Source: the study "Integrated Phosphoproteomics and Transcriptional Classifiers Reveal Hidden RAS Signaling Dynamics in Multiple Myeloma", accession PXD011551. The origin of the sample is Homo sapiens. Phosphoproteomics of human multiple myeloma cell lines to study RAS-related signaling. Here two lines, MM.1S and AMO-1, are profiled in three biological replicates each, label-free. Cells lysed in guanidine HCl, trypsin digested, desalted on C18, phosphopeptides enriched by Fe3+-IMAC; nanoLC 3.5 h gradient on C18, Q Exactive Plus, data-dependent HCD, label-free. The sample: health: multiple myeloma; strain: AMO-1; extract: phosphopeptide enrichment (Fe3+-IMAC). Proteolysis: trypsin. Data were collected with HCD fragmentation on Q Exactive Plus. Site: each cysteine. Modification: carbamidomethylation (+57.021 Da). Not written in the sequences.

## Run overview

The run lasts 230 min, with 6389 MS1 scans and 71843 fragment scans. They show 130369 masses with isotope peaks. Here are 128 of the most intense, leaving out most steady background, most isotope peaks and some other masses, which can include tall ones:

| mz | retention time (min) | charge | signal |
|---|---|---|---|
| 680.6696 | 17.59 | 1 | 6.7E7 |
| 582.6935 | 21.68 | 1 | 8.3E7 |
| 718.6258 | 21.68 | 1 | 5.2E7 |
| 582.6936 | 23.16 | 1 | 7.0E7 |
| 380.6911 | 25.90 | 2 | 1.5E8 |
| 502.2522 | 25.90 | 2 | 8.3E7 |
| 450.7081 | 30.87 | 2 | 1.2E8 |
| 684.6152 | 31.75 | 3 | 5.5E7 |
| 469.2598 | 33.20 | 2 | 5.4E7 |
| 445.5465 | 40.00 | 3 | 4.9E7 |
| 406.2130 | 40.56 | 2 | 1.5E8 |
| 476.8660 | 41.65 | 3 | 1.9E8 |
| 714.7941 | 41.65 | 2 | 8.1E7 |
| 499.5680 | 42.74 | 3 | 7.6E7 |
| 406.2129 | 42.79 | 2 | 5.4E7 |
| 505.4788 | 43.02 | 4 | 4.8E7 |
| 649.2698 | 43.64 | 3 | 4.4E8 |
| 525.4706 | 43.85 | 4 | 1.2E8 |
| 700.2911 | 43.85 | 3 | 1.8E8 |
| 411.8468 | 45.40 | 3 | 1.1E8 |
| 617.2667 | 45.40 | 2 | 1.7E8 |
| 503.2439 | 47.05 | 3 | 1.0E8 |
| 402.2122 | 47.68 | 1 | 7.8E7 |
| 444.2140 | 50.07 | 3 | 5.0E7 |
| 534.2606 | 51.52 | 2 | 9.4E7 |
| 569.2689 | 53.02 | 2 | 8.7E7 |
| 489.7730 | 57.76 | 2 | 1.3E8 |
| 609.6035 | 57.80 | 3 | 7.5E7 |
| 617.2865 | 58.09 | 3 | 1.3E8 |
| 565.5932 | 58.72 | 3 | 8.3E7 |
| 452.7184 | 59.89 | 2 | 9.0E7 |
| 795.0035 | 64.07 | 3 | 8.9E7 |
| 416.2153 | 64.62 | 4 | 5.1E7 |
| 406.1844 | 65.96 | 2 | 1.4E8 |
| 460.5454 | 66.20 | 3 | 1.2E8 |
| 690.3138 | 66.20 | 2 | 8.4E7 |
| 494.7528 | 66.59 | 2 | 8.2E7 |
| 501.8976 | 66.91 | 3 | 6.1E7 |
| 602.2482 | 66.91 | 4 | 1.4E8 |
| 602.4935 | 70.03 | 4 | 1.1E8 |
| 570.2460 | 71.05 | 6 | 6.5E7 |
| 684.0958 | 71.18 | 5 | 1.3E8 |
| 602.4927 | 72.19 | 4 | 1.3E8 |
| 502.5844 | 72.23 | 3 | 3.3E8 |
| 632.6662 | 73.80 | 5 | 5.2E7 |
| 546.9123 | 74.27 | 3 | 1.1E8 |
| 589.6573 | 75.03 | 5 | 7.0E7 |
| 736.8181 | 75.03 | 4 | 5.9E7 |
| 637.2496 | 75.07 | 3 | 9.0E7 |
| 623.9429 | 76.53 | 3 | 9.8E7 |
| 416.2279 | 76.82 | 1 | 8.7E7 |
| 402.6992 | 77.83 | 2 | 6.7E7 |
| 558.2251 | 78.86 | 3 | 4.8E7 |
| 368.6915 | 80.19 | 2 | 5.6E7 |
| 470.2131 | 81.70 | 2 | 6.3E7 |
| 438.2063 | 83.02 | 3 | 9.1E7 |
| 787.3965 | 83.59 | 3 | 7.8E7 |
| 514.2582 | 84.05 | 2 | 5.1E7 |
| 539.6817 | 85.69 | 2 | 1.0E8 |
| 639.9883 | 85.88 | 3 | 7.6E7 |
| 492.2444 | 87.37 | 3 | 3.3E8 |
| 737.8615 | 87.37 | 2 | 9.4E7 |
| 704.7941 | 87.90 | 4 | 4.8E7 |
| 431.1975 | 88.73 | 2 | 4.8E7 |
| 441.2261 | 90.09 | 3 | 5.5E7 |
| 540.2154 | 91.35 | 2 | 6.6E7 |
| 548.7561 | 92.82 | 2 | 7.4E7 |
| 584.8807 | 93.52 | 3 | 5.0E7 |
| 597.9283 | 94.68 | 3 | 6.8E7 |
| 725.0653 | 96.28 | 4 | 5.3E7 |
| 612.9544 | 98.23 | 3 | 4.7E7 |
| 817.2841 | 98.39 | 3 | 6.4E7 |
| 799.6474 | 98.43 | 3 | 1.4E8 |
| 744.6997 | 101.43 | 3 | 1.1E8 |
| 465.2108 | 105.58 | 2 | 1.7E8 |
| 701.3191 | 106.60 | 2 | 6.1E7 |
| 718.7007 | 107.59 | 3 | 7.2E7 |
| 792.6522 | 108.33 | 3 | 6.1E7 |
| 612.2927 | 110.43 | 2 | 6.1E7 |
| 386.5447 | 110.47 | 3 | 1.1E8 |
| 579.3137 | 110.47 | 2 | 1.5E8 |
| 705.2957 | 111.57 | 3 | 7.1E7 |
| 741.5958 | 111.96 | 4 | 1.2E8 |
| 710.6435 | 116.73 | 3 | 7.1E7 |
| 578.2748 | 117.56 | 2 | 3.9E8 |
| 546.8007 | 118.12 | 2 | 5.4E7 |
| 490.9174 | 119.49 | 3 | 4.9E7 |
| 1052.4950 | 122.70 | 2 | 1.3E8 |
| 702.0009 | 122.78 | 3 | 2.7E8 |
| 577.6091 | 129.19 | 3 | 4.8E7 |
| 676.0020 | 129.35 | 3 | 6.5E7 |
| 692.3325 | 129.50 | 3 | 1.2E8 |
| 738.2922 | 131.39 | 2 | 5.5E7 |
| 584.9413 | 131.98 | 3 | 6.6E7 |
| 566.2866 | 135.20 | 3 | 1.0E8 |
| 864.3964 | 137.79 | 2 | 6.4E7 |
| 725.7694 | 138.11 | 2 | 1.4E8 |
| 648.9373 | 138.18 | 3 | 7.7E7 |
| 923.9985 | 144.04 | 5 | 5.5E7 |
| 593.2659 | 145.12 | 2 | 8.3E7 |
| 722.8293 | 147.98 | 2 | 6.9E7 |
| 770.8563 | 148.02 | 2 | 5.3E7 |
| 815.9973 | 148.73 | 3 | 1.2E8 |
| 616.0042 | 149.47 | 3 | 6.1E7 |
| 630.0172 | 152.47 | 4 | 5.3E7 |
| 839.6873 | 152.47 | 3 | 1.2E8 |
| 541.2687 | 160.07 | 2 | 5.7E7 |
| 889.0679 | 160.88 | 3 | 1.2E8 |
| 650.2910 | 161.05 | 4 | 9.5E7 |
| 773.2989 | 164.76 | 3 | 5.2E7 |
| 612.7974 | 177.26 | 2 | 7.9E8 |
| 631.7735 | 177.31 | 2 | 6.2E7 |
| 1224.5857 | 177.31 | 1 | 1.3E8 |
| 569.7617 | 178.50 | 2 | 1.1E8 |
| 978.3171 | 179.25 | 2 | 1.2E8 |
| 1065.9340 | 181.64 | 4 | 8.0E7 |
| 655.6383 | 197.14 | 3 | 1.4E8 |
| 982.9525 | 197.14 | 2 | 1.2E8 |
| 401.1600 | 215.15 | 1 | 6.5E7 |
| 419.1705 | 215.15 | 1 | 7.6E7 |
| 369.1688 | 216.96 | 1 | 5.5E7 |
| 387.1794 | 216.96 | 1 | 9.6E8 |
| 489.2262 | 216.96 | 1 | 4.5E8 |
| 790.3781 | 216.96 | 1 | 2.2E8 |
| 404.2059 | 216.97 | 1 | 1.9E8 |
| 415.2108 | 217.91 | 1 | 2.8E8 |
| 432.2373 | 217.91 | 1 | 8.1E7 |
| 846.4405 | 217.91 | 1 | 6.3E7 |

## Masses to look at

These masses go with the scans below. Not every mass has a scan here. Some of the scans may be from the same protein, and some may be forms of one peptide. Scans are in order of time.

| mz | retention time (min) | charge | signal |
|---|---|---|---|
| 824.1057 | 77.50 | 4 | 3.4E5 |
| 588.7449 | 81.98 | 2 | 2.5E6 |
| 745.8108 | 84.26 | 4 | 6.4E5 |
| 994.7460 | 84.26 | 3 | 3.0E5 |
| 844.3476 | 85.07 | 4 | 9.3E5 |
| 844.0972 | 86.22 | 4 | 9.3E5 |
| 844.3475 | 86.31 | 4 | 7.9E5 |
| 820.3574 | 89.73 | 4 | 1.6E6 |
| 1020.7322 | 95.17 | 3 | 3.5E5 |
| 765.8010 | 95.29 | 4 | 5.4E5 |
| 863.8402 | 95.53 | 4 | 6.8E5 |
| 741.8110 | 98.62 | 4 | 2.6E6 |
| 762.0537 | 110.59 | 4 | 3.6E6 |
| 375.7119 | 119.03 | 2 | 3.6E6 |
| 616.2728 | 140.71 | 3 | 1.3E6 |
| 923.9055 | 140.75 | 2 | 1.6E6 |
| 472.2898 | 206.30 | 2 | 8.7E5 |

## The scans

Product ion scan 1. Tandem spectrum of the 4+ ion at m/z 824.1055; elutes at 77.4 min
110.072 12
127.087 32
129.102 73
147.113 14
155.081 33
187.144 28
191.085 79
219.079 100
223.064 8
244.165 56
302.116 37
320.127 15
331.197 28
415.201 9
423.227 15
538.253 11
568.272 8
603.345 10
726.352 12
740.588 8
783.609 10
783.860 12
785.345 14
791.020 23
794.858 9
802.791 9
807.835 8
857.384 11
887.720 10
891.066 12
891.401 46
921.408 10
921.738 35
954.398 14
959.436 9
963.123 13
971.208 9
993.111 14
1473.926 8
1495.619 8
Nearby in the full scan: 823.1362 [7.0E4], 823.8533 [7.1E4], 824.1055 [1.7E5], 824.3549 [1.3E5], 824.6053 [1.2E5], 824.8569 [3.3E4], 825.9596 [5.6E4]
Suggested sequence: M(ox)ATLTSGGEKPNKDLES(ph)CSDDDNQGSKSPK at M+1
Match confidence: 0.45
Could also be: M(ox)ATLTSGGEKPNKDLESCS(ph)DDDNQGSKSPK at M+1 - 0.25; M(ox)ATLTS(ph)GGEKPNKDLESCSDDDNQGSKSPK at M+1 - 0.10
What each peak is for the first candidate:
110.072 12 n/a
127.087 32 n/a
129.102 73 y1-H2O
147.113 14 y1
155.081 33 b2-CH4SO
187.144 28 n/a
191.085 79 a2
219.079 100 b2
223.064 8 n/a
244.165 56 y2
302.116 37 b3-H2O
320.127 15 b3
331.197 28 y3
415.201 9 b4-H2O
423.227 15 y8^2+
538.253 11 y10^2+
568.272 8 n/a
603.345 10 y6
726.352 12 n/a
740.588 8 n/a
783.609 10 n/a
783.860 12 n/a
785.345 14 n/a
791.020 23 n/a
794.858 9 n/a
802.791 9 y14^2+
807.835 8 n/a
857.384 11 n/a
887.720 10 n/a
891.066 12 n/a
891.401 46 n/a
921.408 10 n/a
921.738 35 n/a
954.398 14 n/a
959.436 9 b18-H3PO4^2+
963.123 13 n/a
971.208 9 n/a
993.111 14 n/a
1473.926 8 n/a
1495.619 8 n/a

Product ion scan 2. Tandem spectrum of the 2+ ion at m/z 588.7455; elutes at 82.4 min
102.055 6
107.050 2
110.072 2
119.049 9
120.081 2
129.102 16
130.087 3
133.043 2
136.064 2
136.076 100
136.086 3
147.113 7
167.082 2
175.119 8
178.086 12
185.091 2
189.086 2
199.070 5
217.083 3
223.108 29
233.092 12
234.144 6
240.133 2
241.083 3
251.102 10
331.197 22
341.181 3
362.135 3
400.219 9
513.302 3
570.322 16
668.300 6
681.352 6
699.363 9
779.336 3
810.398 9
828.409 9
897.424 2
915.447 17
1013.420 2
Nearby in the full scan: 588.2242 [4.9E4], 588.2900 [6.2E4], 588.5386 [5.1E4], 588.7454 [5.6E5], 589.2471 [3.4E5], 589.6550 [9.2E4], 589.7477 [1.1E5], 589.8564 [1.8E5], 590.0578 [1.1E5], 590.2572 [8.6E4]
Suggested sequence: YSEEGLS(ph)PSK
Match confidence: 0.99
Could also be: n/a
What each peak is:
102.055 6 imm E
107.050 2 n/a
110.072 2 n/a
119.049 9 n/a
120.081 2 n/a
129.102 16 y1-H2O
130.087 3 y1-NH3
133.043 2 n/a
136.064 2 n/a
136.076 100 imm Y
136.086 3 n/a
147.113 7 y1
167.082 2 internal-PS-H2O
175.119 8 n/a
178.086 12 n/a
185.091 2 internal-PS
189.086 2 internal-SE-CO
199.070 5 internal-SE-H2O
217.083 3 internal-SE
223.108 29 a2
233.092 12 b2-H2O
234.144 6 y2
240.133 2 n/a
241.083 3 n/a
251.102 10 b2
331.197 22 y3
341.181 3 n/a
362.135 3 b3-H2O
400.219 9 y4-H3PO4
513.302 3 y5-H3PO4
570.322 16 y6-H3PO4
668.300 6 y6
681.352 6 n/a
699.363 9 y7-H3PO4
779.336 3 y7-H2O
810.398 9 n/a
828.409 9 y8-H3PO4
897.424 2 n/a
915.447 17 y9-H3PO4
1013.420 2 y9

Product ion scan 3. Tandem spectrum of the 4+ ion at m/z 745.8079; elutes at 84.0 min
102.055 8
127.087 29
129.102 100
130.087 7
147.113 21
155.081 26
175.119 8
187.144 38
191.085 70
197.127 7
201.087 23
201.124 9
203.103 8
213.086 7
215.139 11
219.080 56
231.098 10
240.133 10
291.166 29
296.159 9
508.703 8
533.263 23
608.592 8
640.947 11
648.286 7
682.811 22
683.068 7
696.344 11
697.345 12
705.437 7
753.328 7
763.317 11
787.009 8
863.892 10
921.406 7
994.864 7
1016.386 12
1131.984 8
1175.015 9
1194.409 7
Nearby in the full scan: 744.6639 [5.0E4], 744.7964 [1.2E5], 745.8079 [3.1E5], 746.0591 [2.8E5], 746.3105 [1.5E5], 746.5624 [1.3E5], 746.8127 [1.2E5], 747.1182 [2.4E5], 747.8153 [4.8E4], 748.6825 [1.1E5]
Suggested sequence: M(ox)ATLTSGGEKPNKDLESCS(ph)DDDNQGSK
Match confidence: 0.40
Could also be: M(ox)ATLTSGGEKPNKDLES(ph)CSDDDNQGSK - 0.35
What each peak is for the first candidate:
102.055 8 imm E
127.087 29 n/a
129.102 100 y1-H2O
130.087 7 y1-NH3
147.113 21 y1
155.081 26 b2-CH4SO
175.119 8 n/a
187.144 38 n/a
191.085 70 a2
197.127 7 n/a
201.087 23 n/a
201.124 9 n/a
203.103 8 n/a
213.086 7 n/a
215.139 11 n/a
219.080 56 b2
231.098 10 n/a
240.133 10 n/a
291.166 29 y3
296.159 9 n/a
508.703 8 n/a
533.263 23 y5
608.592 8 n/a
640.947 11 n/a
648.286 7 y6
682.811 22 n/a
683.068 7 n/a
696.344 11 n/a
697.345 12 internal-PNKDLE
705.437 7 n/a
753.328 7 n/a
763.317 11 y7
787.009 8 n/a
863.892 10 n/a
921.406 7 n/a
994.864 7 y17^2+
1016.386 12 n/a
1131.984 8 n/a
1175.015 9 y22-H3PO4^2+
1194.409 7 y11-H3PO4

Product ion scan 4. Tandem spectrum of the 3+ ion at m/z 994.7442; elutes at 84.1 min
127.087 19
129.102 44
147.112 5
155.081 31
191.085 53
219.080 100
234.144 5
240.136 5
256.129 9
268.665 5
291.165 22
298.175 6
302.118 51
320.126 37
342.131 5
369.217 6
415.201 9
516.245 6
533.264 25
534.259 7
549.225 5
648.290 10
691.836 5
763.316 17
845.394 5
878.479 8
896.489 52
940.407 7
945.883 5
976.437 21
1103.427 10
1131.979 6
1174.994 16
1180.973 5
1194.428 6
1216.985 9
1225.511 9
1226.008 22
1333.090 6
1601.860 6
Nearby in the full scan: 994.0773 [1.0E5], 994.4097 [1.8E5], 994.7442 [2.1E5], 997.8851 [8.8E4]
Suggested sequence: M(ox)ATLTSGGEKPNKDLES(ph)CSDDDNQGSK at M+2
Match confidence: 0.55
Could also be: M(ox)ATLTSGGEKPNKDLESCS(ph)DDDNQGSK at M+2 - 0.35
What each peak is for the first candidate:
127.087 19 n/a
129.102 44 y1-H2O
147.112 5 y1
155.081 31 b2-CH4SO
191.085 53 a2
219.080 100 b2
234.144 5 y2
240.136 5 n/a
256.129 9 b3-CH4SO
268.665 5 n/a
291.165 22 y3
298.175 6 n/a
302.118 51 b3-H2O
320.126 37 b3
342.131 5 n/a
369.217 6 n/a
415.201 9 b4-H2O
516.245 6 b5-H2O
533.264 25 y5
534.259 7 b5
549.225 5 n/a
648.290 10 y6
691.836 5 n/a
763.316 17 y7
845.394 5 n/a
878.479 8 n/a
896.489 52 n/a
940.407 7 n/a
945.883 5 y17-H3PO4^2+
976.437 21 n/a
1103.427 10 n/a
1131.979 6 n/a
1174.994 16 y22-H3PO4^2+
1180.973 5 n/a
1194.428 6 y11-H3PO4
1216.985 9 n/a
1225.511 9 y23-H3PO4^2+
1226.008 22 y23-H3PO4^2+ M+1
1333.090 6 n/a
1601.860 6 n/a

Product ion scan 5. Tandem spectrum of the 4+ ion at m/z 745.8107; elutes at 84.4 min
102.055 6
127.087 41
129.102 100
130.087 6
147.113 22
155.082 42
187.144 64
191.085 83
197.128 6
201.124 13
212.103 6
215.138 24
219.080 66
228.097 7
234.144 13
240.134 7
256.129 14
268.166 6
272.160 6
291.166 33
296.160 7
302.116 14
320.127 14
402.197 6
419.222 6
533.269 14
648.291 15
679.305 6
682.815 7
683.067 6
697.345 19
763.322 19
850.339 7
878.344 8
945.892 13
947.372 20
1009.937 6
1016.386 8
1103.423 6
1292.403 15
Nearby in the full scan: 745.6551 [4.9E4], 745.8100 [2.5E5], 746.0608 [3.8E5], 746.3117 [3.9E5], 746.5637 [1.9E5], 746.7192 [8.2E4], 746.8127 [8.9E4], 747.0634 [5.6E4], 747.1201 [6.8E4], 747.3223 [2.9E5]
Suggested sequence: M(ox)ATLTSGGEKPNKDLESCS(ph)DDDNQGSK
Match confidence: 0.80
Could also be: M(ox)ATLTSGGEKPNKDLES(ph)CSDDDNQGSK - 0.15
What each peak is for the first candidate:
102.055 6 imm E
127.087 41 n/a
129.102 100 y1-H2O
130.087 6 y1-NH3
147.113 22 y1
155.082 42 b2-CH4SO
187.144 64 internal-TL-CO
191.085 83 a2
197.128 6 internal-TL-H2O
201.124 13 n/a
212.103 6 internal-PN
215.138 24 internal-TL
219.080 66 b2
228.097 7 n/a
234.144 13 y2
240.134 7 n/a
256.129 14 b3-CH4SO
268.166 6 n/a
272.160 6 n/a
291.166 33 y3
296.160 7 n/a
302.116 14 b3-H2O
320.127 14 b3
402.197 6 y4-NH3
419.222 6 y4
533.269 14 y5
648.291 15 y6
679.305 6 n/a
682.815 7 n/a
683.067 6 n/a
697.345 19 internal-PNKDLE
763.322 19 y7
850.339 7 n/a
878.344 8 y8
945.892 13 y17-H3PO4^2+
947.372 20 y9-H3PO4
1009.937 6 y18-H3PO4^2+
1016.386 8 n/a
1103.423 6 n/a
1292.403 15 y11

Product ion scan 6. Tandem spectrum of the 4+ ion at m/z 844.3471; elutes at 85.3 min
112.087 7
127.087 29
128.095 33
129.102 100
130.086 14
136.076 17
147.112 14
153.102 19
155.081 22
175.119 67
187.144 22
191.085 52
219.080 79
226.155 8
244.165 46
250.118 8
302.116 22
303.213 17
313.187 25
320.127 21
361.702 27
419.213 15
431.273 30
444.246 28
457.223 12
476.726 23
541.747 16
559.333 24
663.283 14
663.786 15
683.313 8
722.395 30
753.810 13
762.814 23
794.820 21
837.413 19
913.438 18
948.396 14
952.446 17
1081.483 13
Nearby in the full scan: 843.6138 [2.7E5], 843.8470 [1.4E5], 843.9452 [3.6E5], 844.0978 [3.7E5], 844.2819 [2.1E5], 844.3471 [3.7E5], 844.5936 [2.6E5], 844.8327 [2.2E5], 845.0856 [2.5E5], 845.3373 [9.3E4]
Suggested sequence: M(ox)ATLTS(ph)GGEKPNKDLESCSDDDNQGSKS(ph)PK at M+2
Match confidence: 0.30
Could also be: M(ox)ATLT(ph)SGGEKPNKDLESCSDDDNQGSKS(ph)PK at M+2 - 0.15
What each peak is for the first candidate:
112.087 7 n/a
127.087 29 n/a
128.095 33 n/a
129.102 100 y1-H2O
130.086 14 y1-NH3
136.076 17 n/a
147.112 14 y1
153.102 19 n/a
155.081 22 b2-CH4SO
175.119 67 n/a
187.144 22 n/a
191.085 52 a2
219.080 79 b2
226.155 8 y2-H2O
244.165 46 y2
250.118 8 n/a
302.116 22 b3-H2O
303.213 17 n/a
313.187 25 y3-H3PO4
320.127 21 b3
361.702 27 n/a
419.213 15 n/a
431.273 30 n/a
444.246 28 n/a
457.223 12 n/a
476.726 23 n/a
541.747 16 n/a
559.333 24 n/a
663.283 14 n/a
663.786 15 n/a
683.313 8 y6
722.395 30 n/a
753.810 13 y14-H3PO4^2+
762.814 23 n/a
794.820 21 n/a
837.413 19 n/a
913.438 18 n/a
948.396 14 n/a
952.446 17 n/a
1081.483 13 n/a

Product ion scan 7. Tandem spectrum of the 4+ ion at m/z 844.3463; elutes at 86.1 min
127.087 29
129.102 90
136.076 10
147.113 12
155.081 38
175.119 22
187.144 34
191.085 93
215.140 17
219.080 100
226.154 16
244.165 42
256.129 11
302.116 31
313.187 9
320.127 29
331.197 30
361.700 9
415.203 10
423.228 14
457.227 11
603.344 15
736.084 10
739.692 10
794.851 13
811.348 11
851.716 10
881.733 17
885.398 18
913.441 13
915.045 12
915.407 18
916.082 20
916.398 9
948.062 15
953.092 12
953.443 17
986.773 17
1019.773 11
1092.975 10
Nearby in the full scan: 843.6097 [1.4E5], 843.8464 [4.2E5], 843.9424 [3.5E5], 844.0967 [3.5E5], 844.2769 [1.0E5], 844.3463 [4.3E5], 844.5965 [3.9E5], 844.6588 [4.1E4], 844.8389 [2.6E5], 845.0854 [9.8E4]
Suggested sequence: M(ox)ATLTS(ph)GGEKPNKDLES(ph)CSDDDNQGSKSPK at M+2
Match confidence: 0.15
Could also be: M(ox)ATLTS(ph)GGEKPNKDLESCS(ph)DDDNQGSKSPK at M+2 - 0.10; M(ox)ATLTSGGEKPNKDLES(ph)CS(ph)DDDNQGSKSPK at M+2 - 0.10; M(ox)ATLTSGGEKPN(deam)KDLES(ph)CS(ph)DDDNQGSKSPK at M+1 - 0.05
What each peak is for the first candidate:
127.087 29 n/a
129.102 90 y1-H2O
136.076 10 n/a
147.113 12 y1
155.081 38 b2-CH4SO
175.119 22 n/a
187.144 34 internal-TL-CO
191.085 93 a2
215.140 17 internal-TL
219.080 100 b2
226.154 16 y2-H2O
244.165 42 y2
256.129 11 b3-CH4SO
302.116 31 b3-H2O
313.187 9 y3-H2O
320.127 29 b3
331.197 30 y3
361.700 9 n/a
415.203 10 b4-H2O
423.228 14 y8^2+
457.227 11 n/a
603.344 15 y6
736.084 10 n/a
739.692 10 n/a
794.851 13 n/a
811.348 11 n/a
851.716 10 n/a
881.733 17 n/a
885.398 18 n/a
913.441 13 n/a
915.045 12 n/a
915.407 18 n/a
916.082 20 n/a
916.398 9 n/a
948.062 15 n/a
953.092 12 n/a
953.443 17 n/a
986.773 17 n/a
1019.773 11 n/a
1092.975 10 n/a

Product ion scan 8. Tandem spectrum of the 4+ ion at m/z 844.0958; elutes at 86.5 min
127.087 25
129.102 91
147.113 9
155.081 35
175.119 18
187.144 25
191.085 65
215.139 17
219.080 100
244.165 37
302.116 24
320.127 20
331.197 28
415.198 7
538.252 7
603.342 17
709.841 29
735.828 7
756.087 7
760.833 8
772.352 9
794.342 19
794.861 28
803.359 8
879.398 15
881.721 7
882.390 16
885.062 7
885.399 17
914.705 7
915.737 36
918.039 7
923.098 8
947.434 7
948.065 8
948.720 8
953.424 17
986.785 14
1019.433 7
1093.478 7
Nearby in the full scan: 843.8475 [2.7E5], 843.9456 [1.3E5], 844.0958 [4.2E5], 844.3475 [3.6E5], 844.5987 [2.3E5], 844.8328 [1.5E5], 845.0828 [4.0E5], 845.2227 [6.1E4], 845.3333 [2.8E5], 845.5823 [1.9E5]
Suggested sequence: M(ox)ATLTS(ph)GGEKPNKDLES(ph)CSDDDNQGSKSPK at M+1
Match confidence: 0.15
Could also be: M(ox)ATLTS(ph)GGEKPNKDLESCS(ph)DDDNQGSKSPK at M+1 - 0.15; M(ox)ATLTSGGEKPNKDLES(ph)CS(ph)DDDNQGSKSPK at M+1 - 0.10; M(ox)ATLT(ph)SGGEKPNKDLES(ph)CSDDDNQGSKSPK at M+1 - 0.05
What each peak is for the first candidate:
127.087 25 n/a
129.102 91 y1-H2O
147.113 9 y1
155.081 35 b2-CH4SO
175.119 18 n/a
187.144 25 n/a
191.085 65 a2
215.139 17 n/a
219.080 100 b2
244.165 37 y2
302.116 24 b3-H2O
320.127 20 b3
331.197 28 y3
415.198 7 b4-H2O
538.252 7 y10^2+
603.342 17 y6
709.841 29 n/a
735.828 7 n/a
756.087 7 n/a
760.833 8 n/a
772.352 9 n/a
794.342 19 n/a
794.861 28 n/a
803.359 8 n/a
879.398 15 n/a
881.721 7 n/a
882.390 16 n/a
885.062 7 n/a
885.399 17 n/a
914.705 7 n/a
915.737 36 n/a
918.039 7 n/a
923.098 8 n/a
947.434 7 n/a
948.065 8 n/a
948.720 8 n/a
953.424 17 n/a
986.785 14 n/a
1019.433 7 n/a
1093.478 7 n/a

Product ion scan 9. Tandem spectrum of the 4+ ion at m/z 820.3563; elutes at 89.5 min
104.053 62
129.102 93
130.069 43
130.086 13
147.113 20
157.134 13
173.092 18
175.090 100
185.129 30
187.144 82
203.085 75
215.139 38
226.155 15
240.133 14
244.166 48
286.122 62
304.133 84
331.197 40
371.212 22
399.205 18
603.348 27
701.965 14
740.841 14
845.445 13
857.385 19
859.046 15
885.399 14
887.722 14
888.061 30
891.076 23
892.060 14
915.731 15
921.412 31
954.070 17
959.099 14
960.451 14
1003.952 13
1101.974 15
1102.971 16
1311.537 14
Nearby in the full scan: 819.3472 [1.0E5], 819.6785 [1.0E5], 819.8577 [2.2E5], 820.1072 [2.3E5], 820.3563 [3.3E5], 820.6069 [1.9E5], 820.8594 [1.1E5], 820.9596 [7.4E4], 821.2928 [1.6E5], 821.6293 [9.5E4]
Suggested sequence: MATLTSGGEKPNKDLESCS(ph)DDDNQGSKSPK at M+2
Match confidence: 0.40
Could also be: MATLTSGGEKPNKDLES(ph)CSDDDNQGSKSPK at M+2 - 0.35; MATLTS(ph)GGEKPNKDLESCSDDDNQGSKSPK at M+2 - 0.05
What each peak is for the first candidate:
104.053 62 imm M
129.102 93 y1-H2O
130.069 43 n/a
130.086 13 y1-NH3
147.113 20 y1
157.134 13 n/a
173.092 18 internal-AT
175.090 100 a2
185.129 30 n/a
187.144 82 internal-TL-CO
203.085 75 b2
215.139 38 internal-TL
226.155 15 y2-H2O
240.133 14 n/a
244.166 48 y2
286.122 62 b3-H2O
304.133 84 b3
331.197 40 y3
371.212 22 n/a
399.205 18 b4-H2O
603.348 27 y6
701.965 14 n/a
740.841 14 n/a
845.445 13 y8
857.385 19 n/a
859.046 15 n/a
885.399 14 n/a
887.722 14 n/a
888.061 30 n/a
891.076 23 n/a
892.060 14 n/a
915.731 15 n/a
921.412 31 n/a
954.070 17 y26^3+
959.099 14 n/a
960.451 14 b18^2+
1003.952 13 n/a
1101.974 15 y20-H3PO4^2+
1102.971 16 n/a
1311.537 14 n/a

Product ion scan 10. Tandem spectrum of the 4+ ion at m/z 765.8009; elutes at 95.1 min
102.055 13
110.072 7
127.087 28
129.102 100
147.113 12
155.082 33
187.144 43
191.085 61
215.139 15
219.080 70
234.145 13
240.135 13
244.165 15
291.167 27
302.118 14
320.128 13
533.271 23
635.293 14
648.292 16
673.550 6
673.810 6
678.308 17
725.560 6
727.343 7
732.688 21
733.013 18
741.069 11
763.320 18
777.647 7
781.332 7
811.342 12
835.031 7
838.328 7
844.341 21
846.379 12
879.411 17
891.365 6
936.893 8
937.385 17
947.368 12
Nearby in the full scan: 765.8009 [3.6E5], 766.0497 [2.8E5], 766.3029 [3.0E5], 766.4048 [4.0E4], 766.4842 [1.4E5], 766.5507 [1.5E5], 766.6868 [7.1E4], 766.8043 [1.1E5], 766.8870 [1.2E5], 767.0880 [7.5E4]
Suggested sequence: M(ox)ATLTS(ph)GGEKPNKDLESCS(ph)DDDNQGSK
Match confidence: 0.35
Could also be: M(ox)ATLTSGGEKPNKDLES(ph)CS(ph)DDDNQGSK - 0.30; M(ox)ATLT(ph)SGGEKPNKDLESCS(ph)DDDNQGSK - 0.15; M(ox)ATLTS(ph)GGEKPNKDLES(ph)CSDDDNQGSK - 0.05
What each peak is for the first candidate:
102.055 13 imm E
110.072 7 n/a
127.087 28 n/a
129.102 100 y1-H2O
147.113 12 y1
155.082 33 b2-CH4SO
187.144 43 n/a
191.085 61 a2
215.139 15 n/a
219.080 70 b2
234.145 13 y2
240.135 13 n/a
244.165 15 n/a
291.167 27 y3
302.118 14 b3-H2O
320.128 13 b3
533.271 23 y5
635.293 14 n/a
648.292 16 y6
673.550 6 n/a
673.810 6 n/a
678.308 17 n/a
725.560 6 n/a
727.343 7 n/a
732.688 21 n/a
733.013 18 n/a
741.069 11 n/a
763.320 18 y7
777.647 7 n/a
781.332 7 n/a
811.342 12 n/a
835.031 7 n/a
838.328 7 n/a
844.341 21 n/a
846.379 12 n/a
879.411 17 n/a
891.365 6 n/a
936.893 8 n/a
937.385 17 n/a
947.368 12 y9-H3PO4

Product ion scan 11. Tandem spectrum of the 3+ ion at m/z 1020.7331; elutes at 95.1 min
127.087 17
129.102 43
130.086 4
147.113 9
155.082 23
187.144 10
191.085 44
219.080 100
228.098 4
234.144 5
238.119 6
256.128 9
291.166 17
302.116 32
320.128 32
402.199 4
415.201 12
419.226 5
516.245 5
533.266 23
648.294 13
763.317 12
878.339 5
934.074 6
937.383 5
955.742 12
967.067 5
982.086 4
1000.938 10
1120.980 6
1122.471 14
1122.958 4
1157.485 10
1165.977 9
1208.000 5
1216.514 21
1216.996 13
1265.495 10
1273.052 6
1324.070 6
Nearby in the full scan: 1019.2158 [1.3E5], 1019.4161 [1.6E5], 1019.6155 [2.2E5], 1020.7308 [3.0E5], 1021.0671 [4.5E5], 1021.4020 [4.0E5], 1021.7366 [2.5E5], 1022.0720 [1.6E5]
Suggested sequence: M(ox)ATLTSGGEKPNKDLES(ph)CS(ph)DDDNQGSK
Match confidence: 0.35
Could also be: M(ox)ATLTS(ph)GGEKPNKDLES(ph)CSDDDNQGSK - 0.25; M(ox)ATLTS(ph)GGEKPNKDLESCS(ph)DDDNQGSK - 0.10; M(ox)ATLT(ph)SGGEKPNKDLES(ph)CSDDDNQGSK - 0.10
What each peak is for the first candidate:
127.087 17 n/a
129.102 43 y1-H2O
130.086 4 y1-NH3
147.113 9 y1
155.082 23 b2-CH4SO
187.144 10 n/a
191.085 44 a2
219.080 100 b2
228.098 4 n/a
234.144 5 y2
238.119 6 n/a
256.128 9 b3-CH4SO
291.166 17 y3
302.116 32 b3-H2O
320.128 32 b3
402.199 4 y4-NH3
415.201 12 b4-H2O
419.226 5 y4
516.245 5 b5-H2O
533.266 23 y5
648.294 13 y6
763.317 12 y7
878.339 5 y8
934.074 6 n/a
937.383 5 n/a
955.742 12 n/a
967.067 5 n/a
982.086 4 n/a
1000.938 10 n/a
1120.980 6 n/a
1122.471 14 n/a
1122.958 4 n/a
1157.485 10 n/a
1165.977 9 n/a
1208.000 5 n/a
1216.514 21 n/a
1216.996 13 n/a
1265.495 10 y23-H3PO4^2+
1273.052 6 n/a
1324.070 6 n/a

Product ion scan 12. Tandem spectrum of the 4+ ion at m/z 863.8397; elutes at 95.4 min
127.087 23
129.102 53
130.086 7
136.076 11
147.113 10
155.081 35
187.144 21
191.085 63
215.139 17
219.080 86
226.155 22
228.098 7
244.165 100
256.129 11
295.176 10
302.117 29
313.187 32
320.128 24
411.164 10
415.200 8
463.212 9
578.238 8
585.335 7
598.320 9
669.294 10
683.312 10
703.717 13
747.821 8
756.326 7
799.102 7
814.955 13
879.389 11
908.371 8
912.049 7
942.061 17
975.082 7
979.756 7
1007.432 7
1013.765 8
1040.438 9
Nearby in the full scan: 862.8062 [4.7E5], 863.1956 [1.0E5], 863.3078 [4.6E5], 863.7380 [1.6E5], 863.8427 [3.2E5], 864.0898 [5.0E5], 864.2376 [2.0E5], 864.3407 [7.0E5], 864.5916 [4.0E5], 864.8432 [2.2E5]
Suggested sequence: M(ox)ATLTS(ph)GGEKPNKDLES(ph)CSDDDNQGSKS(ph)PK
Match confidence: 0.25
Could also be: M(ox)ATLTS(ph)GGEKPNKDLESCS(ph)DDDNQGSKS(ph)PK - 0.20; M(ox)ATLTSGGEKPNKDLES(ph)CS(ph)DDDNQGSKS(ph)PK - 0.15; M(ox)ATLT(ph)SGGEKPNKDLES(ph)CSDDDNQGSKS(ph)PK - 0.05
What each peak is for the first candidate:
127.087 23 n/a
129.102 53 y1-H2O
130.086 7 y1-NH3
136.076 11 n/a
147.113 10 y1
155.081 35 b2-CH4SO
187.144 21 internal-TL-CO
191.085 63 a2
215.139 17 internal-TL
219.080 86 b2
226.155 22 y2-H2O
228.098 7 n/a
244.165 100 y2
256.129 11 b3-CH4SO
295.176 10 n/a
302.117 29 b3-H2O
313.187 32 y3-H3PO4
320.128 24 b3
411.164 10 y3
415.200 8 b4-H2O
463.212 9 y8^2+
578.238 8 y10^2+
585.335 7 y6-H3PO4
598.320 9 n/a
669.294 10 n/a
683.312 10 y6
703.717 13 n/a
747.821 8 n/a
756.326 7 n/a
799.102 7 n/a
814.955 13 n/a
879.389 11 n/a
908.371 8 n/a
912.049 7 n/a
942.061 17 n/a
975.082 7 n/a
979.756 7 n/a
1007.432 7 n/a
1013.765 8 n/a
1040.438 9 y9

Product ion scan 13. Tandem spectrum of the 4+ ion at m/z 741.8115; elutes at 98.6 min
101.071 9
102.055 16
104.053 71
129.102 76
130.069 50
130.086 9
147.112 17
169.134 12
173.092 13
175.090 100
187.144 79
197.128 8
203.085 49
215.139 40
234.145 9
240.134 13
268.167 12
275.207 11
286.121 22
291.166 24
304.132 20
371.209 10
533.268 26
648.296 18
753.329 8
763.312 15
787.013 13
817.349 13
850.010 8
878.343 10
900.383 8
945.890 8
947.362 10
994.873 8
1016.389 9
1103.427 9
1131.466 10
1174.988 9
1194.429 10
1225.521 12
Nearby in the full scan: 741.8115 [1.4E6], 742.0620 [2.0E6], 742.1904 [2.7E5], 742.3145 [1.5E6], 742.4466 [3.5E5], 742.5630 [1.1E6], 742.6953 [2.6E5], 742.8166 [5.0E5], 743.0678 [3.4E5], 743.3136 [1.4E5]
Suggested sequence: MATLTSGGEKPNKDLESCS(ph)DDDNQGSK
Match confidence: 0.65
Could also be: MATLTSGGEKPNKDLES(ph)CSDDDNQGSK - 0.35
What each peak is for the first candidate:
101.071 9 imm Q
102.055 16 imm E
104.053 71 imm M
129.102 76 y1-H2O
130.069 50 n/a
130.086 9 y1-NH3
147.112 17 y1
169.134 12 n/a
173.092 13 internal-AT
175.090 100 a2
187.144 79 internal-TL-CO
197.128 8 internal-TL-H2O
203.085 49 b2
215.139 40 internal-TL
234.145 9 y2
240.134 13 n/a
268.167 12 n/a
275.207 11 n/a
286.121 22 b3-H2O
291.166 24 y3
304.132 20 b3
371.209 10 n/a
533.268 26 y5
648.296 18 y6
753.329 8 n/a
763.312 15 n/a
787.013 13 n/a
817.349 13 n/a
850.010 8 y23^3+
878.343 10 y8
900.383 8 n/a
945.890 8 y17-H3PO4^2+
947.362 10 y9-H3PO4
994.873 8 y17^2+
1016.389 9 n/a
1103.427 9 n/a
1131.466 10 n/a
1174.988 9 y22-H3PO4^2+
1194.429 10 y11-H3PO4
1225.521 12 y23-H3PO4^2+

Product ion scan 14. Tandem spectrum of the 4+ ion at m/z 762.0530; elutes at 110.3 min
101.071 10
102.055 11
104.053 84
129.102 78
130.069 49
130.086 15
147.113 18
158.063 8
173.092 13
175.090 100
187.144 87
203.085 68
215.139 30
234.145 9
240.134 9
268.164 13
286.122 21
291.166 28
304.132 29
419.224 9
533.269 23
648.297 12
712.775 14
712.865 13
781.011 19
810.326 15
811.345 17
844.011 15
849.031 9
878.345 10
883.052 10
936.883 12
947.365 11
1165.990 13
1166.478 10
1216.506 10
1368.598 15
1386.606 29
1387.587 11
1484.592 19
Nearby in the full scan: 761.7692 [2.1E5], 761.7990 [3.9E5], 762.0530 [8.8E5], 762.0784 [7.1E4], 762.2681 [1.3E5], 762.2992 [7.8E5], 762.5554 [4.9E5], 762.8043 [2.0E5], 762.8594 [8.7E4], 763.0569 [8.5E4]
Suggested sequence: MATLTSGGEKPNKDLES(ph)CS(ph)DDDNQGSK at M+1
Match confidence: 0.25
Could also be: MATLTS(ph)GGEKPNKDLESCS(ph)DDDNQGSK at M+1 - 0.25; MATLTS(ph)GGEKPNKDLES(ph)CSDDDNQGSK at M+1 - 0.15; MATLT(ph)SGGEKPNKDLESCS(ph)DDDNQGSK at M+1 - 0.10
What each peak is for the first candidate:
101.071 10 imm Q
102.055 11 imm E
104.053 84 imm M
129.102 78 y1-H2O
130.069 49 n/a
130.086 15 y1-NH3
147.113 18 y1
158.063 8 n/a
173.092 13 internal-AT
175.090 100 a2
187.144 87 internal-TL-CO
203.085 68 b2
215.139 30 internal-TL
234.145 9 y2
240.134 9 n/a
268.164 13 n/a
286.122 21 b3-H2O
291.166 28 y3
304.132 29 b3
419.224 9 y4
533.269 23 y5
648.297 12 y6
712.775 14 n/a
712.865 13 n/a
781.011 19 n/a
810.326 15 n/a
811.345 17 n/a
844.011 15 n/a
849.031 9 n/a
878.345 10 y8
883.052 10 n/a
936.883 12 n/a
947.365 11 y9-H3PO4
1165.990 13 n/a
1166.478 10 n/a
1216.506 10 n/a
1368.598 15 n/a
1386.606 29 n/a
1387.587 11 n/a
1484.592 19 n/a

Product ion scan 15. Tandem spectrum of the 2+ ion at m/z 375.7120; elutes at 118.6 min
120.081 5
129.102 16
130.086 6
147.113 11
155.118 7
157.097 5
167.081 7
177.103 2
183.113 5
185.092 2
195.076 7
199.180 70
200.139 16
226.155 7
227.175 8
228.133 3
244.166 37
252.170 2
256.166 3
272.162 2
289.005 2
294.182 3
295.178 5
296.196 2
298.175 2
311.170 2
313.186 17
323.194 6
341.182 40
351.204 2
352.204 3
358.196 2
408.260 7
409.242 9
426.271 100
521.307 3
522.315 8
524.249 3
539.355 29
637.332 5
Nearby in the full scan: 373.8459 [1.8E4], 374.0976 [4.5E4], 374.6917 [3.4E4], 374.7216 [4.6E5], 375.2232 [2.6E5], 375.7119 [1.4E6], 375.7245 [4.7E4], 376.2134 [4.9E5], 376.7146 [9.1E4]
Suggested sequence: KSSGFPK
Match confidence: 0.30
Could also be: LTANGFK - 0.20
What each peak is for the first candidate:
120.081 5 imm F
129.102 16 y1-H2O
130.086 6 y1-NH3
147.113 11 y1
155.118 7 n/a
157.097 5 n/a
167.081 7 n/a
177.103 2 n/a
183.113 5 n/a
185.092 2 n/a
195.076 7 n/a
199.180 70 n/a
200.139 16 n/a
226.155 7 y2-H2O
227.175 8 n/a
228.133 3 n/a
244.166 37 y2
252.170 2 n/a
256.166 3 n/a
272.162 2 n/a
289.005 2 n/a
294.182 3 n/a
295.178 5 n/a
296.196 2 n/a
298.175 2 n/a
311.170 2 n/a
313.186 17 n/a
323.194 6 n/a
341.182 40 n/a
351.204 2 n/a
352.204 3 n/a
358.196 2 n/a
408.260 7 n/a
409.242 9 n/a
426.271 100 n/a
521.307 3 n/a
522.315 8 n/a
524.249 3 n/a
539.355 29 n/a
637.332 5 n/a

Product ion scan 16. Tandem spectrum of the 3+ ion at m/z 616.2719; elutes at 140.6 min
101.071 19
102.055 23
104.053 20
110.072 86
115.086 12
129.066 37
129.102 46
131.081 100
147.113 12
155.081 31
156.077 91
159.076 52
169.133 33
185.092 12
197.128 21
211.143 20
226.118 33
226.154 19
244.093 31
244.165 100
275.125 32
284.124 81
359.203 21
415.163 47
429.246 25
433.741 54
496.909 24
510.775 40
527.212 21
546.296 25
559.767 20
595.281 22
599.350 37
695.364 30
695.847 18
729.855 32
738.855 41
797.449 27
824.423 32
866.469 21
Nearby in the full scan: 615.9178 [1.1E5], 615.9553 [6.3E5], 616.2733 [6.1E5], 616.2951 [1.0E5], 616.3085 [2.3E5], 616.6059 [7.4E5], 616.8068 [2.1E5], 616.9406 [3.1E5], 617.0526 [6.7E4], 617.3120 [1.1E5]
Suggested sequence: AGDPGEMPQS(ph)PTGLGQPK
Match confidence: 0.99
Could also be: n/a
What each peak is:
101.071 19 a2
102.055 23 imm E
104.053 20 imm M
110.072 86 n/a
115.086 12 n/a
129.066 37 b2
129.102 46 y1-H2O
131.081 100 n/a
147.113 12 y1
155.081 31 n/a
156.077 91 n/a
159.076 52 n/a
169.133 33 n/a
185.092 12 n/a
197.128 21 n/a
211.143 20 n/a
226.118 33 n/a
226.154 19 y2-H2O
244.093 31 b3
244.165 100 y2
275.125 32 n/a
284.124 81 internal-PGE
359.203 21 n/a
415.163 47 internal-PGEM
429.246 25 y4
433.741 54 y9-H3PO4^2+
496.909 24 n/a
510.775 40 n/a
527.212 21 b6
546.296 25 y11-H3PO4^2+
559.767 20 n/a
595.281 22 y11^2+
599.350 37 y6
695.364 30 n/a
695.847 18 n/a
729.855 32 n/a
738.855 41 n/a
797.449 27 y8
824.423 32 n/a
866.469 21 y9-H3PO4

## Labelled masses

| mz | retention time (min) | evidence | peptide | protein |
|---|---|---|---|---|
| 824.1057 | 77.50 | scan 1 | M(ox)ATLTSGGEKPNKDLES(ph)CSDDDNQGSKSPK at M+1 (site uncertain) | GPATCH4 |
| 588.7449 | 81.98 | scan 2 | YSEEGLS(ph)PSK | BAZ2A |
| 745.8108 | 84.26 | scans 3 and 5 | M(ox)ATLTSGGEKPNKDLESCS(ph)DDDNQGSK (site uncertain) | GPATCH4 |
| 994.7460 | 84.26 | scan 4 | M(ox)ATLTSGGEKPNKDLES(ph)CSDDDNQGSK at M+2 (site uncertain) | GPATCH4 |
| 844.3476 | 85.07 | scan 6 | M(ox)ATLTS(ph)GGEKPNKDLESCSDDDNQGSKS(ph)PK at M+2 (only a guess) | GPATCH4, if the peptide is right |
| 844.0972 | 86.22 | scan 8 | M(ox)ATLTS(ph)GGEKPNKDLES(ph)CSDDDNQGSKSPK at M+1 (only a guess) | GPATCH4, if the peptide is right |
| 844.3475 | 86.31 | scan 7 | M(ox)ATLTS(ph)GGEKPNKDLES(ph)CSDDDNQGSKSPK at M+2 (only a guess) | GPATCH4, if the peptide is right |
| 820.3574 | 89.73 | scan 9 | MATLTSGGEKPNKDLESCS(ph)DDDNQGSKSPK at M+2 (site uncertain) | GPATCH4 |
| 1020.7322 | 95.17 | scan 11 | M(ox)ATLTSGGEKPNKDLES(ph)CS(ph)DDDNQGSK (site uncertain) | GPATCH4 |
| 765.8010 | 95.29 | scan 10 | M(ox)ATLTS(ph)GGEKPNKDLESCS(ph)DDDNQGSK (site uncertain) | GPATCH4 |
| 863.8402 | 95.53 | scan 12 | M(ox)ATLTS(ph)GGEKPNKDLES(ph)CSDDDNQGSKS(ph)PK (only a guess) | GPATCH4, if the peptide is right |
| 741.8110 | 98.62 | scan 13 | MATLTSGGEKPNKDLESCS(ph)DDDNQGSK (site uncertain) | GPATCH4 |
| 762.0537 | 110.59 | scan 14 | MATLTSGGEKPNKDLES(ph)CS(ph)DDDNQGSK at M+1 (only a guess) | GPATCH4, if the peptide is right |
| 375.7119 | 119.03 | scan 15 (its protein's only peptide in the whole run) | KSSGFPK (only a guess) | ALOX5, if the peptide is right (rests on one peptide) |
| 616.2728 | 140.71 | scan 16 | AGDPGEMPQS(ph)PTGLGQPK | BAZ2A |
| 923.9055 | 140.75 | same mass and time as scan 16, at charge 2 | AGDPGEMPQS(ph)PTGLGQPK | BAZ2A |
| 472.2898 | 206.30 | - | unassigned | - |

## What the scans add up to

- Scans 1, 4, 5, 9, 10, 11 and 13: 2 peptides of G patch domain-containing protein 4 (GPATCH4, Q5T3I0). These scans cover residues 112-141 of its 446 residues. Scans 3, 6, 7, 8, 12 and 14 may belong here too.
- Scans 2 and 16: 2 peptides of Bromodomain adjacent to zinc finger domain protein 2A (BAZ2A, Q9UIF9). These scans cover residues 1388-1405 and 1777-1786 of its 1905 residues.